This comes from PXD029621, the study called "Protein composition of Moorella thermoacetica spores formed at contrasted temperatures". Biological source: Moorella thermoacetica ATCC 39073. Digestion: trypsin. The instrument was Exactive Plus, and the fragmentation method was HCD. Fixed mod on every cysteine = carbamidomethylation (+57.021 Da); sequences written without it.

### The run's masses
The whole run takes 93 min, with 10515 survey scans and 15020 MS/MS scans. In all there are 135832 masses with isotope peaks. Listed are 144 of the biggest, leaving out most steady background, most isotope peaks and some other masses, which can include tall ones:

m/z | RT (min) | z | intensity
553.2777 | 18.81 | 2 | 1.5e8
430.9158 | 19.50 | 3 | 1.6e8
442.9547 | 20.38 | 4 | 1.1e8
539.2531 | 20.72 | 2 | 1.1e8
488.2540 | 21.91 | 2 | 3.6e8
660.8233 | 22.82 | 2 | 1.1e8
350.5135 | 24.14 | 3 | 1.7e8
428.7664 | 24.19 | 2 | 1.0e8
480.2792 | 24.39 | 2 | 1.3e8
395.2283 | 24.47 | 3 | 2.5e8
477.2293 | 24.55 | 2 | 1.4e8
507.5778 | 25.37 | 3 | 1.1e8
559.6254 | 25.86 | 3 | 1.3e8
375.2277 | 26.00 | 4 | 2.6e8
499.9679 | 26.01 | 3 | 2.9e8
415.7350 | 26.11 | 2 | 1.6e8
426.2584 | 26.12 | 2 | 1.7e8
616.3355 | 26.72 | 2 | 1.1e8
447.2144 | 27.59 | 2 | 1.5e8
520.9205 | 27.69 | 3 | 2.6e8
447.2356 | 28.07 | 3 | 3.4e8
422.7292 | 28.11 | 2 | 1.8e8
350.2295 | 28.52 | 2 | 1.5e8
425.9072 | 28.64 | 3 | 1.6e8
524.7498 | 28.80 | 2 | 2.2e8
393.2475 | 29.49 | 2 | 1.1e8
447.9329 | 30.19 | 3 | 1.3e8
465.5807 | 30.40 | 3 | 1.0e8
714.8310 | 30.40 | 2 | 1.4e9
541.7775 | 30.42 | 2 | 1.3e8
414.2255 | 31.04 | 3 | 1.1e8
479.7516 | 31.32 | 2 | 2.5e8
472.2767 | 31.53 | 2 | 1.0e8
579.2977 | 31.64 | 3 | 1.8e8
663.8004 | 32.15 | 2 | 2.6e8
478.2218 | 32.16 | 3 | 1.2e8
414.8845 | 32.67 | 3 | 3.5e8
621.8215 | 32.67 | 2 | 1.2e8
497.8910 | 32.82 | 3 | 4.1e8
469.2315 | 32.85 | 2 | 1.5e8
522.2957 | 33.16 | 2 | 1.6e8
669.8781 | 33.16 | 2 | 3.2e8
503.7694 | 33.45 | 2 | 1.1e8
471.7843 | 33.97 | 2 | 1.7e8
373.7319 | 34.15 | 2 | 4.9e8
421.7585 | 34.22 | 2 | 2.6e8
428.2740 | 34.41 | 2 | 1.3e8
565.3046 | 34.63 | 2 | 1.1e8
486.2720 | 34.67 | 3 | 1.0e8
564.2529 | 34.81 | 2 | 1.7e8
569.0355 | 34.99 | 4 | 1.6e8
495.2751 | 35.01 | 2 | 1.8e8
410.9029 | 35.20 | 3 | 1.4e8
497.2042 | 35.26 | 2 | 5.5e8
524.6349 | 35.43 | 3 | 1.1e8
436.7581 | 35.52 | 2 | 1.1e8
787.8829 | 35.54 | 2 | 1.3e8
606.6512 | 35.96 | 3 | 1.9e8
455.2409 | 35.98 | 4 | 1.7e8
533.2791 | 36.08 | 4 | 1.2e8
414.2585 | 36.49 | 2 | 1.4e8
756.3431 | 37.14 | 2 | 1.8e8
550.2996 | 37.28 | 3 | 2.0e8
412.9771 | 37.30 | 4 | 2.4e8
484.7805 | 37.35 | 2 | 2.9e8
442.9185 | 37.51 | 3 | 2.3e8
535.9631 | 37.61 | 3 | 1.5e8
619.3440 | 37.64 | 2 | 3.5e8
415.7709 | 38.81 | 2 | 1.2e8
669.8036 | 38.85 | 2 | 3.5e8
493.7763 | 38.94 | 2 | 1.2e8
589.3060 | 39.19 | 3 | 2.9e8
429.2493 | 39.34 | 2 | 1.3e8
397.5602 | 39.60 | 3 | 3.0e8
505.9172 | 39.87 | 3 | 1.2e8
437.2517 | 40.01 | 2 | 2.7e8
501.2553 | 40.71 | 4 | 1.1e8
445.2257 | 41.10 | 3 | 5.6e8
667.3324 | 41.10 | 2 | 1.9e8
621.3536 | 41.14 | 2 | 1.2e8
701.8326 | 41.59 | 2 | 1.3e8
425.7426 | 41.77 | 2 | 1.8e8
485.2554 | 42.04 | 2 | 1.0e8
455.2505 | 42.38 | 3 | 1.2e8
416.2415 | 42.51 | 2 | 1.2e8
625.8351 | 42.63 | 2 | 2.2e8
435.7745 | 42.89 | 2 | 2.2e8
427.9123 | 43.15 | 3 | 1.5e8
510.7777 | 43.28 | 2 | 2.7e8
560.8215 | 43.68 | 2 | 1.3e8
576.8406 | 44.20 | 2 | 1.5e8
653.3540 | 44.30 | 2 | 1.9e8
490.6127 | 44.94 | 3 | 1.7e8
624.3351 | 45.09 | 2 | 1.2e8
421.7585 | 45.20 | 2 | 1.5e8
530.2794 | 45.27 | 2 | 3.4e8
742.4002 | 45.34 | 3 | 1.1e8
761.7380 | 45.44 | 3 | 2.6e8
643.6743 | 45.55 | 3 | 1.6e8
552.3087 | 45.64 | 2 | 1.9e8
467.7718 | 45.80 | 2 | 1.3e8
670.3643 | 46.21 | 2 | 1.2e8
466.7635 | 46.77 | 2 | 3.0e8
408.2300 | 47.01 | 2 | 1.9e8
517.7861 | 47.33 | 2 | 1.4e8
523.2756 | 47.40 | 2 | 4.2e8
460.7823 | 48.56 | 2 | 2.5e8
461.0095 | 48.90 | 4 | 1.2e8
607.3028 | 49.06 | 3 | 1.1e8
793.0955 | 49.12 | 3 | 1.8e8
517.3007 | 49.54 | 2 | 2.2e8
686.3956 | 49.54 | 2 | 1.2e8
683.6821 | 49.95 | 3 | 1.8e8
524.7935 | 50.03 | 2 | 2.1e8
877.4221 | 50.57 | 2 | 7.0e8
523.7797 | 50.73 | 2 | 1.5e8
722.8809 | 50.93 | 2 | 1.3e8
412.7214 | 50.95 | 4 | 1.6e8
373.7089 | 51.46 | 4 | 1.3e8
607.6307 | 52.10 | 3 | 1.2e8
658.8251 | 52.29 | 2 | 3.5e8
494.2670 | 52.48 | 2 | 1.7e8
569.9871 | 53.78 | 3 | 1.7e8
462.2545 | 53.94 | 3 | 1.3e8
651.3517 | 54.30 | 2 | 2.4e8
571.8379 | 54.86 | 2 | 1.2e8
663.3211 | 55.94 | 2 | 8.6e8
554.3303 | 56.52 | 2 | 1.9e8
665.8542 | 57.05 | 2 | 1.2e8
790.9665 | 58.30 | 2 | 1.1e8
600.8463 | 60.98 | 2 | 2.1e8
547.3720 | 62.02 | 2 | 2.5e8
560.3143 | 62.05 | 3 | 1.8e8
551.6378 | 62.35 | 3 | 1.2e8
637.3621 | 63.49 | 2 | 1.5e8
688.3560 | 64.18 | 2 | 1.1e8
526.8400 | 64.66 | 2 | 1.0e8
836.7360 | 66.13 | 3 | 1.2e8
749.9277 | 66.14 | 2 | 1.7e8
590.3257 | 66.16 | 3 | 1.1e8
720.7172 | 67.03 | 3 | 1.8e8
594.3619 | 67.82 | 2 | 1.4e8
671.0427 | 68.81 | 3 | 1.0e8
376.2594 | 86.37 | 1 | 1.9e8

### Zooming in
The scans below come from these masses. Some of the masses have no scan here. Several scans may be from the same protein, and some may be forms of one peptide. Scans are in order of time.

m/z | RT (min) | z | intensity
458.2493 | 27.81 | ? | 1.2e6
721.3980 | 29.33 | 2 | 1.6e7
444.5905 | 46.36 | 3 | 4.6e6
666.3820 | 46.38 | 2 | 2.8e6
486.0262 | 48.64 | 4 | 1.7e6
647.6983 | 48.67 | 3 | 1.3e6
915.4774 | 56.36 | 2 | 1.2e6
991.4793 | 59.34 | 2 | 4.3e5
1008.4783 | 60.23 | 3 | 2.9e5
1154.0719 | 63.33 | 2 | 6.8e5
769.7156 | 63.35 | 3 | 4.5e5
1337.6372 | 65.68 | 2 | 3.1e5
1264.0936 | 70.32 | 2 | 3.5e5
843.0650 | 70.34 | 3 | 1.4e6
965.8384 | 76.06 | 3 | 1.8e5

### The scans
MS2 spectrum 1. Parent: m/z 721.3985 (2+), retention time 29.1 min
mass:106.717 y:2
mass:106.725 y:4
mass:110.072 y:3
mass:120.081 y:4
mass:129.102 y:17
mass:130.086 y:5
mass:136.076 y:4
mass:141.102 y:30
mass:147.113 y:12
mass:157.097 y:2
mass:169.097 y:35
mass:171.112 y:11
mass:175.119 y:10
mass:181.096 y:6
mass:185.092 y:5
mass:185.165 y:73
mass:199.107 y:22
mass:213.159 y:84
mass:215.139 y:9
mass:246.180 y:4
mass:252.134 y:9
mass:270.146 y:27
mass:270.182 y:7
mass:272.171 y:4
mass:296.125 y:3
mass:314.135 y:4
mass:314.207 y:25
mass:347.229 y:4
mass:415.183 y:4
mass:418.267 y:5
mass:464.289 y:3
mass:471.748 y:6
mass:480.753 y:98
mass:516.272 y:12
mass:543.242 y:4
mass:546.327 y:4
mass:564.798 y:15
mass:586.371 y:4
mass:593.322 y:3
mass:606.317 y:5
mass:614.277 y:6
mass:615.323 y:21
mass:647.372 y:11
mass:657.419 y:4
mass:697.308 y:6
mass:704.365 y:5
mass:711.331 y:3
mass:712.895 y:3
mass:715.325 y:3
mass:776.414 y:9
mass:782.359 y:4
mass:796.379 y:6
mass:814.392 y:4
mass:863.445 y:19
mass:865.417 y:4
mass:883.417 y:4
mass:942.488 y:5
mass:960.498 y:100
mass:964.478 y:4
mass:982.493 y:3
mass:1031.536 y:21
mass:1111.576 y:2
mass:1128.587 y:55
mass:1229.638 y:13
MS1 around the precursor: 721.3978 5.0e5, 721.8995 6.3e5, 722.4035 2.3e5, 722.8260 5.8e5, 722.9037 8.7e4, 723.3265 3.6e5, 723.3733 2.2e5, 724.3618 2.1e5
Peptide matches:
1. VITPAPSETQATVK (confidence 0.99)
Peaks accounted for: y1 147.113, y2 246.180, y3 347.229, y4 418.267, y5 546.327, y6 647.372, y7 776.414, y8 863.445, y9 960.498, y9 2+ 480.753, y10 1031.536, y10 2+ 516.272, y11 1128.587, y11 2+ 564.798, y12 1229.638, y12 2+ 615.323, b2 213.159, b3 314.207, y1-H2O 129.102, y1-NH3 130.086, y9-H2O 942.488, y9-H2O 2+ 471.748, y12-H2O 2+ 606.317, b5-H2O 464.289, a2 185.165, internal-PA-CO 141.102, internal-PS-CO 157.097, internal-PA 169.097, internal-TP-CO 171.112, internal-TP-H2O 181.096, internal-PS 185.092, internal-TP 199.107, internal-IT 215.139, internal-TPA-H2O 252.134, internal-TPA 270.146, internal-PSE-H2O 296.125, internal-PSE 314.135, internal-PSET 415.183, internal-PSETQ 543.242, internal-PSETQA 614.277

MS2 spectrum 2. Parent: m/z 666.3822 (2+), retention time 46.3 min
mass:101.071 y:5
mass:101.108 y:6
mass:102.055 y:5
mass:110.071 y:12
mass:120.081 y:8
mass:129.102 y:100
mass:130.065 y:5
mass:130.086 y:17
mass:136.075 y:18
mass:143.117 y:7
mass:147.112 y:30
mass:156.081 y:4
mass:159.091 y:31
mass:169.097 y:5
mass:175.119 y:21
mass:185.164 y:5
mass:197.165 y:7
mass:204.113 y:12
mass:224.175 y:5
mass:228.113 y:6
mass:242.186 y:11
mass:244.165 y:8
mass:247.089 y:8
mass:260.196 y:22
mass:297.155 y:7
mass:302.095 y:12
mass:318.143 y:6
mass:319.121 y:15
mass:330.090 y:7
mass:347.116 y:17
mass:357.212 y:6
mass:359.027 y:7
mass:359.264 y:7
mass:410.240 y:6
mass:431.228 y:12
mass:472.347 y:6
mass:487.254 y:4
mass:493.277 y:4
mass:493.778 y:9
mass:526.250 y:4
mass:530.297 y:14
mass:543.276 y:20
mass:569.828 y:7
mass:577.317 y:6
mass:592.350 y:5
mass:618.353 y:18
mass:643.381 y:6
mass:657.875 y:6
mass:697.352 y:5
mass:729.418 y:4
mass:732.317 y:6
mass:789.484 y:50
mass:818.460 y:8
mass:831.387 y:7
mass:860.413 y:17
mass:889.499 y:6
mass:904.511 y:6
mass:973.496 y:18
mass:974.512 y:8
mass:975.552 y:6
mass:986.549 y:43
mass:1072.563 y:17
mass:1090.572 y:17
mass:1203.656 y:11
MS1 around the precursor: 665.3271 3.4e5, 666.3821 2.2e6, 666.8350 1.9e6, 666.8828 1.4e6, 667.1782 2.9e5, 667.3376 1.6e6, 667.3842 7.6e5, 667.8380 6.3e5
Peptide matches:
1. KLDADPGYLVIK (confidence 0.99)
Peaks accounted for: y1 147.112, y2 260.196, y3 359.264, y4 472.347, y7 789.484, y8 904.511, y9 975.552, y10 1090.572, y11 1203.656, b2 242.186, b3 357.212, b5 543.276, b7 697.352, b8 860.413, b9 973.496, b9 2+ 487.254, b10 1072.563, y1-H2O 129.102, y1-NH3 130.086, b2-H2O 224.175, b4-H2O 410.240, b5-NH3 526.250, a1 101.108, internal-DAD 302.095, internal-PGY 318.143, internal-PGYL 431.228, internal-PGYLV 530.297, internal-PGYLVI 643.381, imm. Y 136.075
Looks chimeric with: WCPAGAITVTEK, charge 2, m/z 666.83; its peaks: b2 347.116, y5 577.317, y8 818.460, y9 889.499, y10 986.549

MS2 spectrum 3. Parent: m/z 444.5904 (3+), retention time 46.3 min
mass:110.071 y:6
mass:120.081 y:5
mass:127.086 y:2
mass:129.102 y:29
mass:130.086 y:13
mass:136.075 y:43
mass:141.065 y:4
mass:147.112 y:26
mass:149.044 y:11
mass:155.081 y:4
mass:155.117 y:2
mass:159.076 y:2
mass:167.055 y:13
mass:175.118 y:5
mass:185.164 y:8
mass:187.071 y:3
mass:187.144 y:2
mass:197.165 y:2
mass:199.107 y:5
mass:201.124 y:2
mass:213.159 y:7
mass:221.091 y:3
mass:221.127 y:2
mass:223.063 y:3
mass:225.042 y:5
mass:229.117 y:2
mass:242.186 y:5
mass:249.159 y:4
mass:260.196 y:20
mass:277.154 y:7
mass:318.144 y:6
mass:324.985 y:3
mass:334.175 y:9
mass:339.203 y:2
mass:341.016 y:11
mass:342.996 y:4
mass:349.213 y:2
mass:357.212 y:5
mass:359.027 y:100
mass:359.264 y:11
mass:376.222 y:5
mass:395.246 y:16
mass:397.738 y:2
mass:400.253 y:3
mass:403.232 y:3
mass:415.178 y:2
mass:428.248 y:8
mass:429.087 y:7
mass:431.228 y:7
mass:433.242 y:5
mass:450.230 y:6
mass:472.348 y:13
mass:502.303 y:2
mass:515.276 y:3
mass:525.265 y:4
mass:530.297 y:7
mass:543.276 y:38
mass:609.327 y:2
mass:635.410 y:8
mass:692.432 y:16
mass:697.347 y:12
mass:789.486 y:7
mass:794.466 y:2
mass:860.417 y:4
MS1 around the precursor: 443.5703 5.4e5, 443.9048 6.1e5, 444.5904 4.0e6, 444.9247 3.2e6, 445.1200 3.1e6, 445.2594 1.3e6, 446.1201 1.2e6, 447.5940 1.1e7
The same neutral mass as scan 2, at another charge and at about the same time. Recurring here: that scan's b5, b7, b8, y1, y2, y3, y4 and y7.
Peptide matches:
1. KLDADPGYLVIK (confidence 0.99)
Peaks accounted for: y1 147.112, y2 260.196, y3 359.264, y4 472.348, y5 635.410, y6 692.432, y7 789.486, y7 2+ 395.246, b2 242.186, b3 357.212, b4 428.248, b5 543.276, b7 697.347, b8 860.417, y1-H2O 129.102, y1-NH3 130.086, b3-H2O 339.203, b5-H2O 525.265, a4 400.253, internal-PG-CO 127.086, internal-PG 155.081, internal-DA-CO 159.076, internal-LV-CO 185.164, internal-DA 187.071, internal-LD-CO 201.124, internal-LV 213.159, internal-GY 221.091, internal-LD 229.117, internal-YL-CO 249.159, internal-YL 277.154, internal-PGY 318.144, internal-GYL 334.175, internal-YLV 376.222, internal-LDAD 415.178, internal-PGYL 431.228, internal-GYLV 433.242, internal-PGYLV 530.297, imm. Y 136.075

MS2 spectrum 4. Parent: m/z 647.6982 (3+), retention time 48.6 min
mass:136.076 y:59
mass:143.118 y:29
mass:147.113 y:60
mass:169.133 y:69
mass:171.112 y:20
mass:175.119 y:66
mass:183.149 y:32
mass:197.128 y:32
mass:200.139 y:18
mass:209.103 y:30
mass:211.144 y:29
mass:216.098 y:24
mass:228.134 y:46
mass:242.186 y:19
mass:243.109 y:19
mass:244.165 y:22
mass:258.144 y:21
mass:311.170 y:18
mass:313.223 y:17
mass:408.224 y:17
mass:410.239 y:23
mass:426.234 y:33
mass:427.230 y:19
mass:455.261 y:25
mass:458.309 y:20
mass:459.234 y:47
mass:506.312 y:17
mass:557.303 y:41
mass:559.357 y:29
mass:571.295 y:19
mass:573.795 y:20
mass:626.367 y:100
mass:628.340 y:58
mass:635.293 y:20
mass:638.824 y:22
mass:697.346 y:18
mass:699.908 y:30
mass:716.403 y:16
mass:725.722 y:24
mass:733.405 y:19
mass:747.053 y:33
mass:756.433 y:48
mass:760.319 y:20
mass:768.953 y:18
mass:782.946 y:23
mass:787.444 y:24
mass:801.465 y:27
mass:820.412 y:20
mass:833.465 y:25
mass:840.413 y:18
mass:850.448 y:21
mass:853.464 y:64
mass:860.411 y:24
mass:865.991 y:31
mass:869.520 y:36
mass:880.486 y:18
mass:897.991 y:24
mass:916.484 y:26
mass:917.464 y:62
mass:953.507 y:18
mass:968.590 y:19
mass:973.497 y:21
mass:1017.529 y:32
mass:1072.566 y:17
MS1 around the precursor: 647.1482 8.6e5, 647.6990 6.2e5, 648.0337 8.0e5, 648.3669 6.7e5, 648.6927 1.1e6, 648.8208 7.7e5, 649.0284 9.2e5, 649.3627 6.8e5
Against scan 2, the neutral mass is about 609.32 Da heavier. Recurring here: that scan's b2, b7, b8, b9 and b10. Moved by the same mass: that scan's y1 to 756.433 (y7 here), y2 to 869.520 (y8 here), y3 to 968.590 (y9 here).
Peptide matches:
1. KLDADPGYLVIKAPEGVR (confidence 0.99)
Peaks accounted for: y1 175.119, y5 557.303, y6 628.340, y7 756.433, y8 869.520, y9 968.590, y13 2+ 699.908, y16 2+ 850.448, b2 242.186, b7 697.346, b8 860.411, b9 973.497, b10 1072.566, y17-H2O 2+ 897.991, b4-H2O 410.239, internal-IKA 313.223, internal-KAPE 426.234, imm. Y 136.076

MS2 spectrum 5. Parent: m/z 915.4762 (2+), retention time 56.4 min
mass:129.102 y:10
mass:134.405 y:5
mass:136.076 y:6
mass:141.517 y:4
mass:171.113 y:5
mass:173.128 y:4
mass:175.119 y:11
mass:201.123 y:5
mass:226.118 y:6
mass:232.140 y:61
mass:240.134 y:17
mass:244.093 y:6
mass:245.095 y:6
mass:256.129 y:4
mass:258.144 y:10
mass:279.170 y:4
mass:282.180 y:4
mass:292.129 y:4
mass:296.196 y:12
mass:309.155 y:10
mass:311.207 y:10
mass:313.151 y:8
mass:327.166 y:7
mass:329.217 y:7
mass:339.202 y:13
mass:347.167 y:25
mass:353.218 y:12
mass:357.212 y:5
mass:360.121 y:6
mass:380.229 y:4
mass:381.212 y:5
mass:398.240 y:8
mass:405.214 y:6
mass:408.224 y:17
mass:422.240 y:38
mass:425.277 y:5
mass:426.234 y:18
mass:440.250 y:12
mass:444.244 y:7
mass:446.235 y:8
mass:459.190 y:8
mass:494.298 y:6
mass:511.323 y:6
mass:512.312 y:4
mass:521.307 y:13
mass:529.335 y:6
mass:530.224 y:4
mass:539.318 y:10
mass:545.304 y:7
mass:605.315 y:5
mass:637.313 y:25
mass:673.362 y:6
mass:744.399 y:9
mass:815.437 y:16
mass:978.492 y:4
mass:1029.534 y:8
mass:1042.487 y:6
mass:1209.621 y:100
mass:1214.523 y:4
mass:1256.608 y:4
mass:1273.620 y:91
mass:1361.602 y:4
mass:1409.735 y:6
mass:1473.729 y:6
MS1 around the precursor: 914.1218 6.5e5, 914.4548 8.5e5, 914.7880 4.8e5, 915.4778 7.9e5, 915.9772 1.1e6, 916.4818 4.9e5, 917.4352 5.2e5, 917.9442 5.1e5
Peptide matches:
1. LGSVSIPM[+15.9949]DVAAQVVN[+0.9840]GR (confidence 0.95)
Peaks accounted for: y1 175.119, y2 232.140, y3 347.167, y4 446.235, y5 545.304, y6 673.362, y7 744.399, y8 815.437, y10 1029.534, y12 1273.620, y12 2+ 637.313, y14 1473.729, b2 171.113, b3 258.144, b4 357.212, b5 444.244, y12-CH4SO 1209.621, y12-CH4SO 2+ 605.315, y14-CH4SO 1409.735, b3-H2O 240.134, b4-H2O 339.202, b5-H2O 426.234, b6-H2O 539.318, a4 329.217, internal-SI-CO 173.128, internal-SI 201.123, internal-PM[+15.9949] 245.095, internal-PM[+15.9949]D 360.121, internal-AQVV 398.240, internal-PM[+15.9949]DV 459.190, internal-PM[+15.9949]DVA 530.224

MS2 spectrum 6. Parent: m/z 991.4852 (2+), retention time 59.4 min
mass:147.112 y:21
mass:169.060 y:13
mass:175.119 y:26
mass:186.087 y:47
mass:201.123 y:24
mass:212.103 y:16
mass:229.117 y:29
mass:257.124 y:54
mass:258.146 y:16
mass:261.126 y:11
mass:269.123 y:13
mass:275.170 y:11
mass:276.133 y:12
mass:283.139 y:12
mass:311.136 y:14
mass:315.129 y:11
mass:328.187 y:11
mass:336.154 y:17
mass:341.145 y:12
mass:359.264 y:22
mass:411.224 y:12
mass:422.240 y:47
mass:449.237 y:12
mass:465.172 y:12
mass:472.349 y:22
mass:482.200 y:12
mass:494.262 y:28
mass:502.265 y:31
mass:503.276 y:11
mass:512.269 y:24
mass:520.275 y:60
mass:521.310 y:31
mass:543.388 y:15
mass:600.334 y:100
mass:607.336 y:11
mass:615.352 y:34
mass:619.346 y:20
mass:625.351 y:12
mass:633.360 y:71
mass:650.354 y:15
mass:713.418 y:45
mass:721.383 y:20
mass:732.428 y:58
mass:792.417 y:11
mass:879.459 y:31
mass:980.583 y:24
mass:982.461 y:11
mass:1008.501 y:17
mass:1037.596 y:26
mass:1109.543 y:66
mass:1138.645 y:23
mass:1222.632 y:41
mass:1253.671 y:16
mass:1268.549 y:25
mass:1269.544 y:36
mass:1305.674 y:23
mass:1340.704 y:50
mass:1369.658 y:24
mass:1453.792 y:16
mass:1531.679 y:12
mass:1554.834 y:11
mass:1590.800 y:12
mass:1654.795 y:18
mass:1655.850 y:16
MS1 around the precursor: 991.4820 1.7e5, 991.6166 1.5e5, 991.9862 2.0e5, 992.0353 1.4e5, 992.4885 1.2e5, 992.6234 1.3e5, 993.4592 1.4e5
Peptide matches:
1. GQAAGDLM[+15.9949]ITESAAEVFQK (confidence 0.99)
Peaks accounted for: y1 147.112, y2 275.170, y3 422.240, y4 521.310, y5 650.354, y6 721.383, y7 792.417, y8 879.459, y9 1008.501, y10 1109.543, y11 1222.632, y12 1369.658, y15 1654.795, b2 186.087, b3 257.124, y2-NH3 258.146, y15-CH4SO 1590.800, b2-NH3 169.060, b4-NH3 311.136, b6-H2O 482.200, p-H2O 2+ 982.461, internal-AAGD 315.129

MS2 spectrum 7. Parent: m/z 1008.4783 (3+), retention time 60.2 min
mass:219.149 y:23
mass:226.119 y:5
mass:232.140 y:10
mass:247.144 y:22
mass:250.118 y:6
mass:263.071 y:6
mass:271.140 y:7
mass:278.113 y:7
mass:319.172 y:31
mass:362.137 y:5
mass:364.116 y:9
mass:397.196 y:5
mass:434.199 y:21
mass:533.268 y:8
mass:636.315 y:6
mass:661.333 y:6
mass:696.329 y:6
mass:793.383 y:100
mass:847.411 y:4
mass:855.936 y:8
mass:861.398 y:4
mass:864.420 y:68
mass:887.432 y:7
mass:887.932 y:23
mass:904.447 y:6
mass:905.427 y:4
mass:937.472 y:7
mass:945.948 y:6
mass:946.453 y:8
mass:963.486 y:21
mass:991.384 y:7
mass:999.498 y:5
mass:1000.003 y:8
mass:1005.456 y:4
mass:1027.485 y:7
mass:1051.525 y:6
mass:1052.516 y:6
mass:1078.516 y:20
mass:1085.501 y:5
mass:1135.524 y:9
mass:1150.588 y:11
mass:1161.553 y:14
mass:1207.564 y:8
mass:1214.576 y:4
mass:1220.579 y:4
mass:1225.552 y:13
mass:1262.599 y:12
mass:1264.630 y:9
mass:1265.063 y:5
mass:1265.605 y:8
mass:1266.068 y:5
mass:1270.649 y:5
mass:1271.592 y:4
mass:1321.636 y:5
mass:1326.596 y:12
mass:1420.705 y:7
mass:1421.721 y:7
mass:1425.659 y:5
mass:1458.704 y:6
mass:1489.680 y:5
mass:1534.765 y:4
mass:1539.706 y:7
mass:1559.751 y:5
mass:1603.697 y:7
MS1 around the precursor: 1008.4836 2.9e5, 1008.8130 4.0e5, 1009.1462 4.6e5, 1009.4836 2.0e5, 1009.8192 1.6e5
Peptide matches:
1. FVIGDKNYNVNGVNYTM[+15.9949]DVAPYVDSGR (confidence 0.99)
Peaks accounted for: y2 232.140, y3 319.172, y4 434.199, y5 533.268, y6 696.329, y7 793.383, y7 2+ 397.196, y8 864.420, y9 963.486, y10 1078.516, y11 1225.552, y12 1326.596, y14 1603.697, b2 247.144, b8 937.472, b9 1051.525, b10 1150.588, b11 1264.630, b12 2+ 661.333, b14 1534.765, y9-NH3 946.453, y11-CH4SO 1161.553, y12-CH4SO 1262.599, y13-CH4SO 1425.659, y14-CH4SO 1539.706, a2 219.149, internal-NY-CO 250.118, internal-M[+15.9949]D 263.071, internal-VNG 271.140, internal-NY 278.113, internal-M[+15.9949]DV 362.137, internal-TM[+15.9949]D 364.116

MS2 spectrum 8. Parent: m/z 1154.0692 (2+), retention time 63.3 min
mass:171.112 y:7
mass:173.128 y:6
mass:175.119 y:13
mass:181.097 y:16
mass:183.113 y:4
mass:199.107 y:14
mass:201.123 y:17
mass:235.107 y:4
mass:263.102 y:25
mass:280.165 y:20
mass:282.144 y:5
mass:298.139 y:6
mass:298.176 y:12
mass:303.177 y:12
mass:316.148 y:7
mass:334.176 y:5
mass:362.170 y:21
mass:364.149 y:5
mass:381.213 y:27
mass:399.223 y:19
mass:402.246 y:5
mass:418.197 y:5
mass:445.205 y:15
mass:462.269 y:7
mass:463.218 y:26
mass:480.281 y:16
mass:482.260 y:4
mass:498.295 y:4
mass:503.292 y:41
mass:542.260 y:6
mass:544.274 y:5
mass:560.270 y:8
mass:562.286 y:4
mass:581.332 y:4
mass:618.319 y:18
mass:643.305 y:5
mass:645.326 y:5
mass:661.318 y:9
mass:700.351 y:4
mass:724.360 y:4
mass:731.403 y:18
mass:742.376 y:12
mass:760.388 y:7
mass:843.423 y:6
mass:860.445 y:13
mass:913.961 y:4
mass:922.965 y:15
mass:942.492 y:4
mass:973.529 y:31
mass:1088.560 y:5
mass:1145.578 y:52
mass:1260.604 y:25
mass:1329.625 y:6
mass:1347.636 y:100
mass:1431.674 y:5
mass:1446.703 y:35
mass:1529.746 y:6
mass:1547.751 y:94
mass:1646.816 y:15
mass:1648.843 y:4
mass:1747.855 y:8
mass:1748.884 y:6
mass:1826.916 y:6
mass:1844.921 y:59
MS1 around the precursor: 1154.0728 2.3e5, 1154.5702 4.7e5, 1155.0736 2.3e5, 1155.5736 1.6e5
Peptide matches:
1. FDVTPTVTVSDGDLEIDTVQR (confidence 0.99)
Peaks accounted for: y1 175.119, y2 303.177, y3 402.246, y4 503.292, y5 618.319, y6 731.403, y7 860.445, y8 973.529, y9 1088.560, y10 1145.578, y11 1260.604, y12 1347.636, y13 1446.703, y14 1547.751, y15 1646.816, y16 1747.855, y17 1844.921, y17 2+ 922.965, b2 263.102, b3 362.170, b4 463.218, b5 560.270, b6 661.318, b7 760.388, y12-H2O 1329.625, y14-H2O 1529.746, y17-H2O 1826.916, y17-H2O 2+ 913.961, b4-H2O 445.205, b5-H2O 542.260, b6-H2O 643.305, b7-H2O 742.376, b8-H2O 843.423, b9-H2O 942.492, a2 235.107, a3 334.176, internal-TP-CO 171.112, internal-VT-CO 173.128, internal-TP-H2O 181.097, internal-VT-H2O 183.113, internal-TP 199.107, internal-VT 201.123, internal-VTP-H2O 280.165, internal-DVT-H2O 298.139, internal-VTP 298.176, internal-DVT 316.148, internal-VTPT 399.223, internal-PTVTV 498.295

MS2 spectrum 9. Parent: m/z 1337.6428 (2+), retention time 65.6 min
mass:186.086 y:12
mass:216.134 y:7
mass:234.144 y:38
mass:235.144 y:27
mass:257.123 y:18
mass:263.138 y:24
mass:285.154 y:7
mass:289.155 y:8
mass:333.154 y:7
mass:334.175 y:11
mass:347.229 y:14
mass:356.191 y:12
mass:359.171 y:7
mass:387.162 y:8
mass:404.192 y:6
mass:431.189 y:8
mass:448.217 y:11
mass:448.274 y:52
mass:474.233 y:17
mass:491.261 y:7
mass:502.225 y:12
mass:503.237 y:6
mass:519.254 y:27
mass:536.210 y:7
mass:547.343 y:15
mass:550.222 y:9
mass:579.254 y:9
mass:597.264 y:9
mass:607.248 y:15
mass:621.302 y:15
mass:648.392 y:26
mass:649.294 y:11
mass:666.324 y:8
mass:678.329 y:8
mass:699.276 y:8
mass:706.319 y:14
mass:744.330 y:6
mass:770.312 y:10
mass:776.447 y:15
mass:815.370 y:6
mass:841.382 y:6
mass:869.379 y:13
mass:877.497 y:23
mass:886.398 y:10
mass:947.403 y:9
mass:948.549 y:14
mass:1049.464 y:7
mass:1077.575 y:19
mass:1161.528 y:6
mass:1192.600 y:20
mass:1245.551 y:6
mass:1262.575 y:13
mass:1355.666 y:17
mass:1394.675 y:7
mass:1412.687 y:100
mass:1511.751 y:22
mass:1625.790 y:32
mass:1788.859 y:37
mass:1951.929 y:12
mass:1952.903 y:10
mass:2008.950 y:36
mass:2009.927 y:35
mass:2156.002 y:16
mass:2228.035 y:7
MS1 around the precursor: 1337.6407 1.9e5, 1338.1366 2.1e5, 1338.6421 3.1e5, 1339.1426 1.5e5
Peptide matches:
1. YVANAFGYYNVGYDEATQTVTISK (confidence 0.99)
Peaks accounted for: y2 234.144, y3 347.229, y4 448.274, y5 547.343, y6 648.392, y7 776.447, y8 877.497, y10 1077.575, y11 1192.600, y12 1355.666, y12 2+ 678.329, y13 1412.687, y14 1511.751, y15 1625.790, y16 1788.859, y17 1951.929, y18 2008.950, y19 2156.002, b2 263.138, b3 334.175, b4 448.217, b5 519.254, b6 666.324, b8 886.398, b9 1049.464, b11 1262.575, y2-H2O 216.134, y13-H2O 1394.675, b4-NH3 431.189, b5-NH3 502.225, b6-NH3 649.294, b7-NH3 706.319, b8-NH3 869.379, b11-NH3 1245.551, a2 235.144, a5 491.261, internal-AN 186.086, internal-ANA 257.123, internal-VAN 285.154, internal-NAF 333.154, internal-VANA 356.191, internal-ANAF 404.192

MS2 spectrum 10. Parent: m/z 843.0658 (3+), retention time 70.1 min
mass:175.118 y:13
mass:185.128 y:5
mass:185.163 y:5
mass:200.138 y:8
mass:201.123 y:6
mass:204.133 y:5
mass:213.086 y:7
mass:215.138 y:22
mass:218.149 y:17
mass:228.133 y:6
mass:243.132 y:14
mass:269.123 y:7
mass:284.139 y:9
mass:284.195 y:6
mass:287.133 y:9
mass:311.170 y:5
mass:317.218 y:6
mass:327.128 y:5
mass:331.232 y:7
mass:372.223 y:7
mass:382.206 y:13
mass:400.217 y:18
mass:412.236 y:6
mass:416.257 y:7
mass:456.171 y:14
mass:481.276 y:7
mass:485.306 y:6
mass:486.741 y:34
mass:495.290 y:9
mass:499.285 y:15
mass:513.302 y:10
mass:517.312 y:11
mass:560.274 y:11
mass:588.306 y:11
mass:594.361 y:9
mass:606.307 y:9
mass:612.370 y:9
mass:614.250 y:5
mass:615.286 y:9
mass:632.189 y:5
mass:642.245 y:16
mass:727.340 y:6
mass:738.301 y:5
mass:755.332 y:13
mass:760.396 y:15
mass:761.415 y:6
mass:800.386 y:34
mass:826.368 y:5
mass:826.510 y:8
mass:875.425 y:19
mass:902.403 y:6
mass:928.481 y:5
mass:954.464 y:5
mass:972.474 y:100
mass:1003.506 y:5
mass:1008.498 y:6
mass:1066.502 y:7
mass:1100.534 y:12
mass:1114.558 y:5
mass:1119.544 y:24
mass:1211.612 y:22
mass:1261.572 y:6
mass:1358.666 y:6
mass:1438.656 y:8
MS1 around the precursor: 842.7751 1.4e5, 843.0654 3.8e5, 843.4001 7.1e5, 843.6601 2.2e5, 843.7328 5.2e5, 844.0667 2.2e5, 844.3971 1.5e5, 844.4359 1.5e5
Peptide matches:
1. IGGTALVENSM[+15.9949]DGFFPDNEWIAK (confidence 0.99)
Peaks accounted for: y2 218.149, y3 331.232, y4 517.312, y6 760.396, y7 875.425, y8 972.474, y8 2+ 486.741, y9 1119.544, y9 2+ 560.274, y12 1438.656, b3 228.133, b5 400.217, b6 513.302, b7 612.370, b13 1261.572, y2-NH3 201.123, y8-H2O 954.464, b4-H2O 311.170, b5-H2O 382.206, b6-H2O 495.290, b7-H2O 594.361, a3 200.138, a5 372.223, a6 485.306, internal-AL 185.128, internal-PD 213.086, internal-ALV 284.195, internal-GGTA 287.133, internal-PDN 327.128, internal-PDNE 456.171, internal-PDNEW 642.245, internal-PDNEWI 755.332

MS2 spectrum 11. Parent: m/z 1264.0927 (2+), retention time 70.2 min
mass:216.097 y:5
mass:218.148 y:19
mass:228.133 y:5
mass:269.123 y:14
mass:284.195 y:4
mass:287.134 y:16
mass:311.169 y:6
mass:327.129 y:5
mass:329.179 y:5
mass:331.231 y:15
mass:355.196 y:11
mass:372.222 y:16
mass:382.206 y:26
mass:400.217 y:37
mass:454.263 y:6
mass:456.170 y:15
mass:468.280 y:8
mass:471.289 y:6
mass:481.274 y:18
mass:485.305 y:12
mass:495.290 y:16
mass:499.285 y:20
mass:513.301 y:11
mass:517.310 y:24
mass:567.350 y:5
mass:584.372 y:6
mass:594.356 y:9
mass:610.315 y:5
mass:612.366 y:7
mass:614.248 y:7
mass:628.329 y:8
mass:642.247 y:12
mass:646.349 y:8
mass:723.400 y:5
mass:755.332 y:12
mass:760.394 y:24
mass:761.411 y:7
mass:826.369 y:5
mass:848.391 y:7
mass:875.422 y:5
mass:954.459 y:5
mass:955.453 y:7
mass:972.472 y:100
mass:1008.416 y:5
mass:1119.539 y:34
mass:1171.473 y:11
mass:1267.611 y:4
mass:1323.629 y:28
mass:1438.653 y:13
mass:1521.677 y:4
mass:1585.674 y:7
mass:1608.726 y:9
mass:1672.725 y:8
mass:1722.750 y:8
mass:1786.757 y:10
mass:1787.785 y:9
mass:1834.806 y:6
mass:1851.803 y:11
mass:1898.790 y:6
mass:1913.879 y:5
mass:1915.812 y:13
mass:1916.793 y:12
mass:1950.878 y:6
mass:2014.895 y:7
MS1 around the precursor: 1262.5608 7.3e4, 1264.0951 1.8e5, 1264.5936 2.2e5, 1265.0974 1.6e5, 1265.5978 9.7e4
The same neutral mass as scan 10, at another charge and at about the same time. Recurring here: that scan's y2, y3, y4, y6, y7, y8, y9 and y12.
Peptide matches:
1. IGGTALVENSM[+15.9949]DGFFPDNEWIAK (confidence 0.99)
Peaks accounted for: y2 218.148, y3 331.231, y4 517.310, y5 646.349, y6 760.394, y7 875.422, y8 972.472, y9 1119.539, y11 1323.629, y12 1438.653, y13 1585.674, y14 1672.725, y15 1786.757, y16 1915.812, y17 2014.895, b3 228.133, b4 329.179, b5 400.217, b6 513.301, b7 612.366, y8-H2O 954.459, y8-NH3 955.453, y14-CH4SO 1608.726, y16-CH4SO 1851.803, y16-NH3 1898.790, y17-CH4SO 1950.878, b4-H2O 311.169, b5-H2O 382.206, b6-H2O 495.290, b7-H2O 594.356, b8-H2O 723.400, a5 372.222, a6 485.305, a7 584.372, internal-GGT 216.097, internal-ALV 284.195, internal-GGTA 287.134, internal-PDN 327.129, internal-PDNE 456.170, internal-PDNEW 642.247, internal-PDNEWI 755.332

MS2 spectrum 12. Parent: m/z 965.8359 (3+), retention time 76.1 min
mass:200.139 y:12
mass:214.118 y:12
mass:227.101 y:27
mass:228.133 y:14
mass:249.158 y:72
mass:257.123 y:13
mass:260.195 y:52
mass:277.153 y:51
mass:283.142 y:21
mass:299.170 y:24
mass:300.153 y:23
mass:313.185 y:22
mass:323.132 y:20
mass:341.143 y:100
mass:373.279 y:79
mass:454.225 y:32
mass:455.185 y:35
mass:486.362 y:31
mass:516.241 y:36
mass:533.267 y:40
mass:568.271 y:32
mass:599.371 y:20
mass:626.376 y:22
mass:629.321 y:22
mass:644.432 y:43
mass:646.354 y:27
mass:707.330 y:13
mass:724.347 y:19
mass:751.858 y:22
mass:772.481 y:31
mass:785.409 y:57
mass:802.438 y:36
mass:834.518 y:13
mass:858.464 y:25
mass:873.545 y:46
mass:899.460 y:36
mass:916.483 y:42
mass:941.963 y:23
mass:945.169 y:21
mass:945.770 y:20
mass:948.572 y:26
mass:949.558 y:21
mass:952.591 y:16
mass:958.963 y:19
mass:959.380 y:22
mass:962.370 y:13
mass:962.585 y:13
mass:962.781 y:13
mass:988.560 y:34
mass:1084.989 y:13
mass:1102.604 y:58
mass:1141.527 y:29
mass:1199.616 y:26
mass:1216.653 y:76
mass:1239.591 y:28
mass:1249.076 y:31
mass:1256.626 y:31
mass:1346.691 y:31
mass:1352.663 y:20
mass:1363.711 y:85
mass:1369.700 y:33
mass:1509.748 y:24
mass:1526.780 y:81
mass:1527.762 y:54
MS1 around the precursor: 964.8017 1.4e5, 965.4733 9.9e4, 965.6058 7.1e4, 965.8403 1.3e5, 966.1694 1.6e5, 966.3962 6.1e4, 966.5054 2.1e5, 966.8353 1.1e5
Peptide matches:
1. YLANALGVNPENIYFNNDTQSAILLK (confidence 0.99)
Peaks accounted for: y2 260.195, y3 373.279, y4 486.362, y6 644.432, y7 772.481, y8 873.545, y9 988.560, y10 1102.604, y11 1216.653, y12 1363.711, y13 1526.780, y16 2+ 941.963, b2 277.153, b5 533.267, b6 646.354, b8 802.438, b9 916.483, b12 1256.626, b13 1369.700, y11-NH3 1199.616, y12-NH3 1346.691, y13-NH3 1509.748, b5-NH3 516.241, b6-NH3 629.321, b8-NH3 785.409, b9-NH3 899.460, b12-NH3 1239.591, b13-NH3 1352.663, a2 249.158, internal-NI-CO 200.139, internal-VN 214.118, internal-PE 227.101, internal-NI 228.133, internal-ANA 257.123, internal-LAN 299.170, internal-NPE-H2O 323.132, internal-NPE 341.143, internal-PENI 454.225, internal-NPEN 455.185

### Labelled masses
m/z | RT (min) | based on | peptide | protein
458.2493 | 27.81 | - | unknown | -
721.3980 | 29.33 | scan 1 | VITPAPSETQATVK | Copper amine oxidase-like protein (Q2RG10)
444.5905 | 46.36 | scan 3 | KLDADPGYLVIK | Copper amine oxidase-like protein (Q2RG10)
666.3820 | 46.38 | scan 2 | KLDADPGYLVIK | Copper amine oxidase-like protein (Q2RG10)
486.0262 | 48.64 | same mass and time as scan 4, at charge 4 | KLDADPGYLVIKAPEGVR | Copper amine oxidase-like protein (Q2RG10)
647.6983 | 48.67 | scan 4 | KLDADPGYLVIKAPEGVR | Copper amine oxidase-like protein (Q2RG10)
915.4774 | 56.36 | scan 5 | LGSVSIPM[+15.9949]DVAAQVVN[+0.9840]GR | Copper amine oxidase-like protein (Q2RG10)
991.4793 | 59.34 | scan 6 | GQAAGDLM[+15.9949]ITESAAEVFQK | Copper amine oxidase-like protein (Q2RG10)
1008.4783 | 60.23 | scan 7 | FVIGDKNYNVNGVNYTM[+15.9949]DVAPYVDSGR | Copper amine oxidase-like protein (Q2RG10)
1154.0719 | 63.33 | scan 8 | FDVTPTVTVSDGDLEIDTVQR | Copper amine oxidase-like protein (Q2RG10)
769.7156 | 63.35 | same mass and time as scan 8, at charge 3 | FDVTPTVTVSDGDLEIDTVQR | Copper amine oxidase-like protein (Q2RG10)
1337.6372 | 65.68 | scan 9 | YVANAFGYYNVGYDEATQTVTISK | Copper amine oxidase-like protein (Q2RG10)
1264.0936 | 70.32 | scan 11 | IGGTALVENSM[+15.9949]DGFFPDNEWIAK | Copper amine oxidase-like protein (Q2RG10)
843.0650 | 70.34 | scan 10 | IGGTALVENSM[+15.9949]DGFFPDNEWIAK | Copper amine oxidase-like protein (Q2RG10)
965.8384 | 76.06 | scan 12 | YLANALGVNPENIYFNNDTQSAILLK | Copper amine oxidase-like protein (Q2RG10)

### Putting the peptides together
- Scans 1, 2, 3, 4, 5, 6, 7, 8, 9, 10, 11 and 12: 10 peptides of Copper amine oxidase-like protein (Moth_2343, Q2RG10). These scans cover residues 474-492, 507-545, 588-610, 616-656, 663-688, 704-721 and 728-751 of its 751 residues.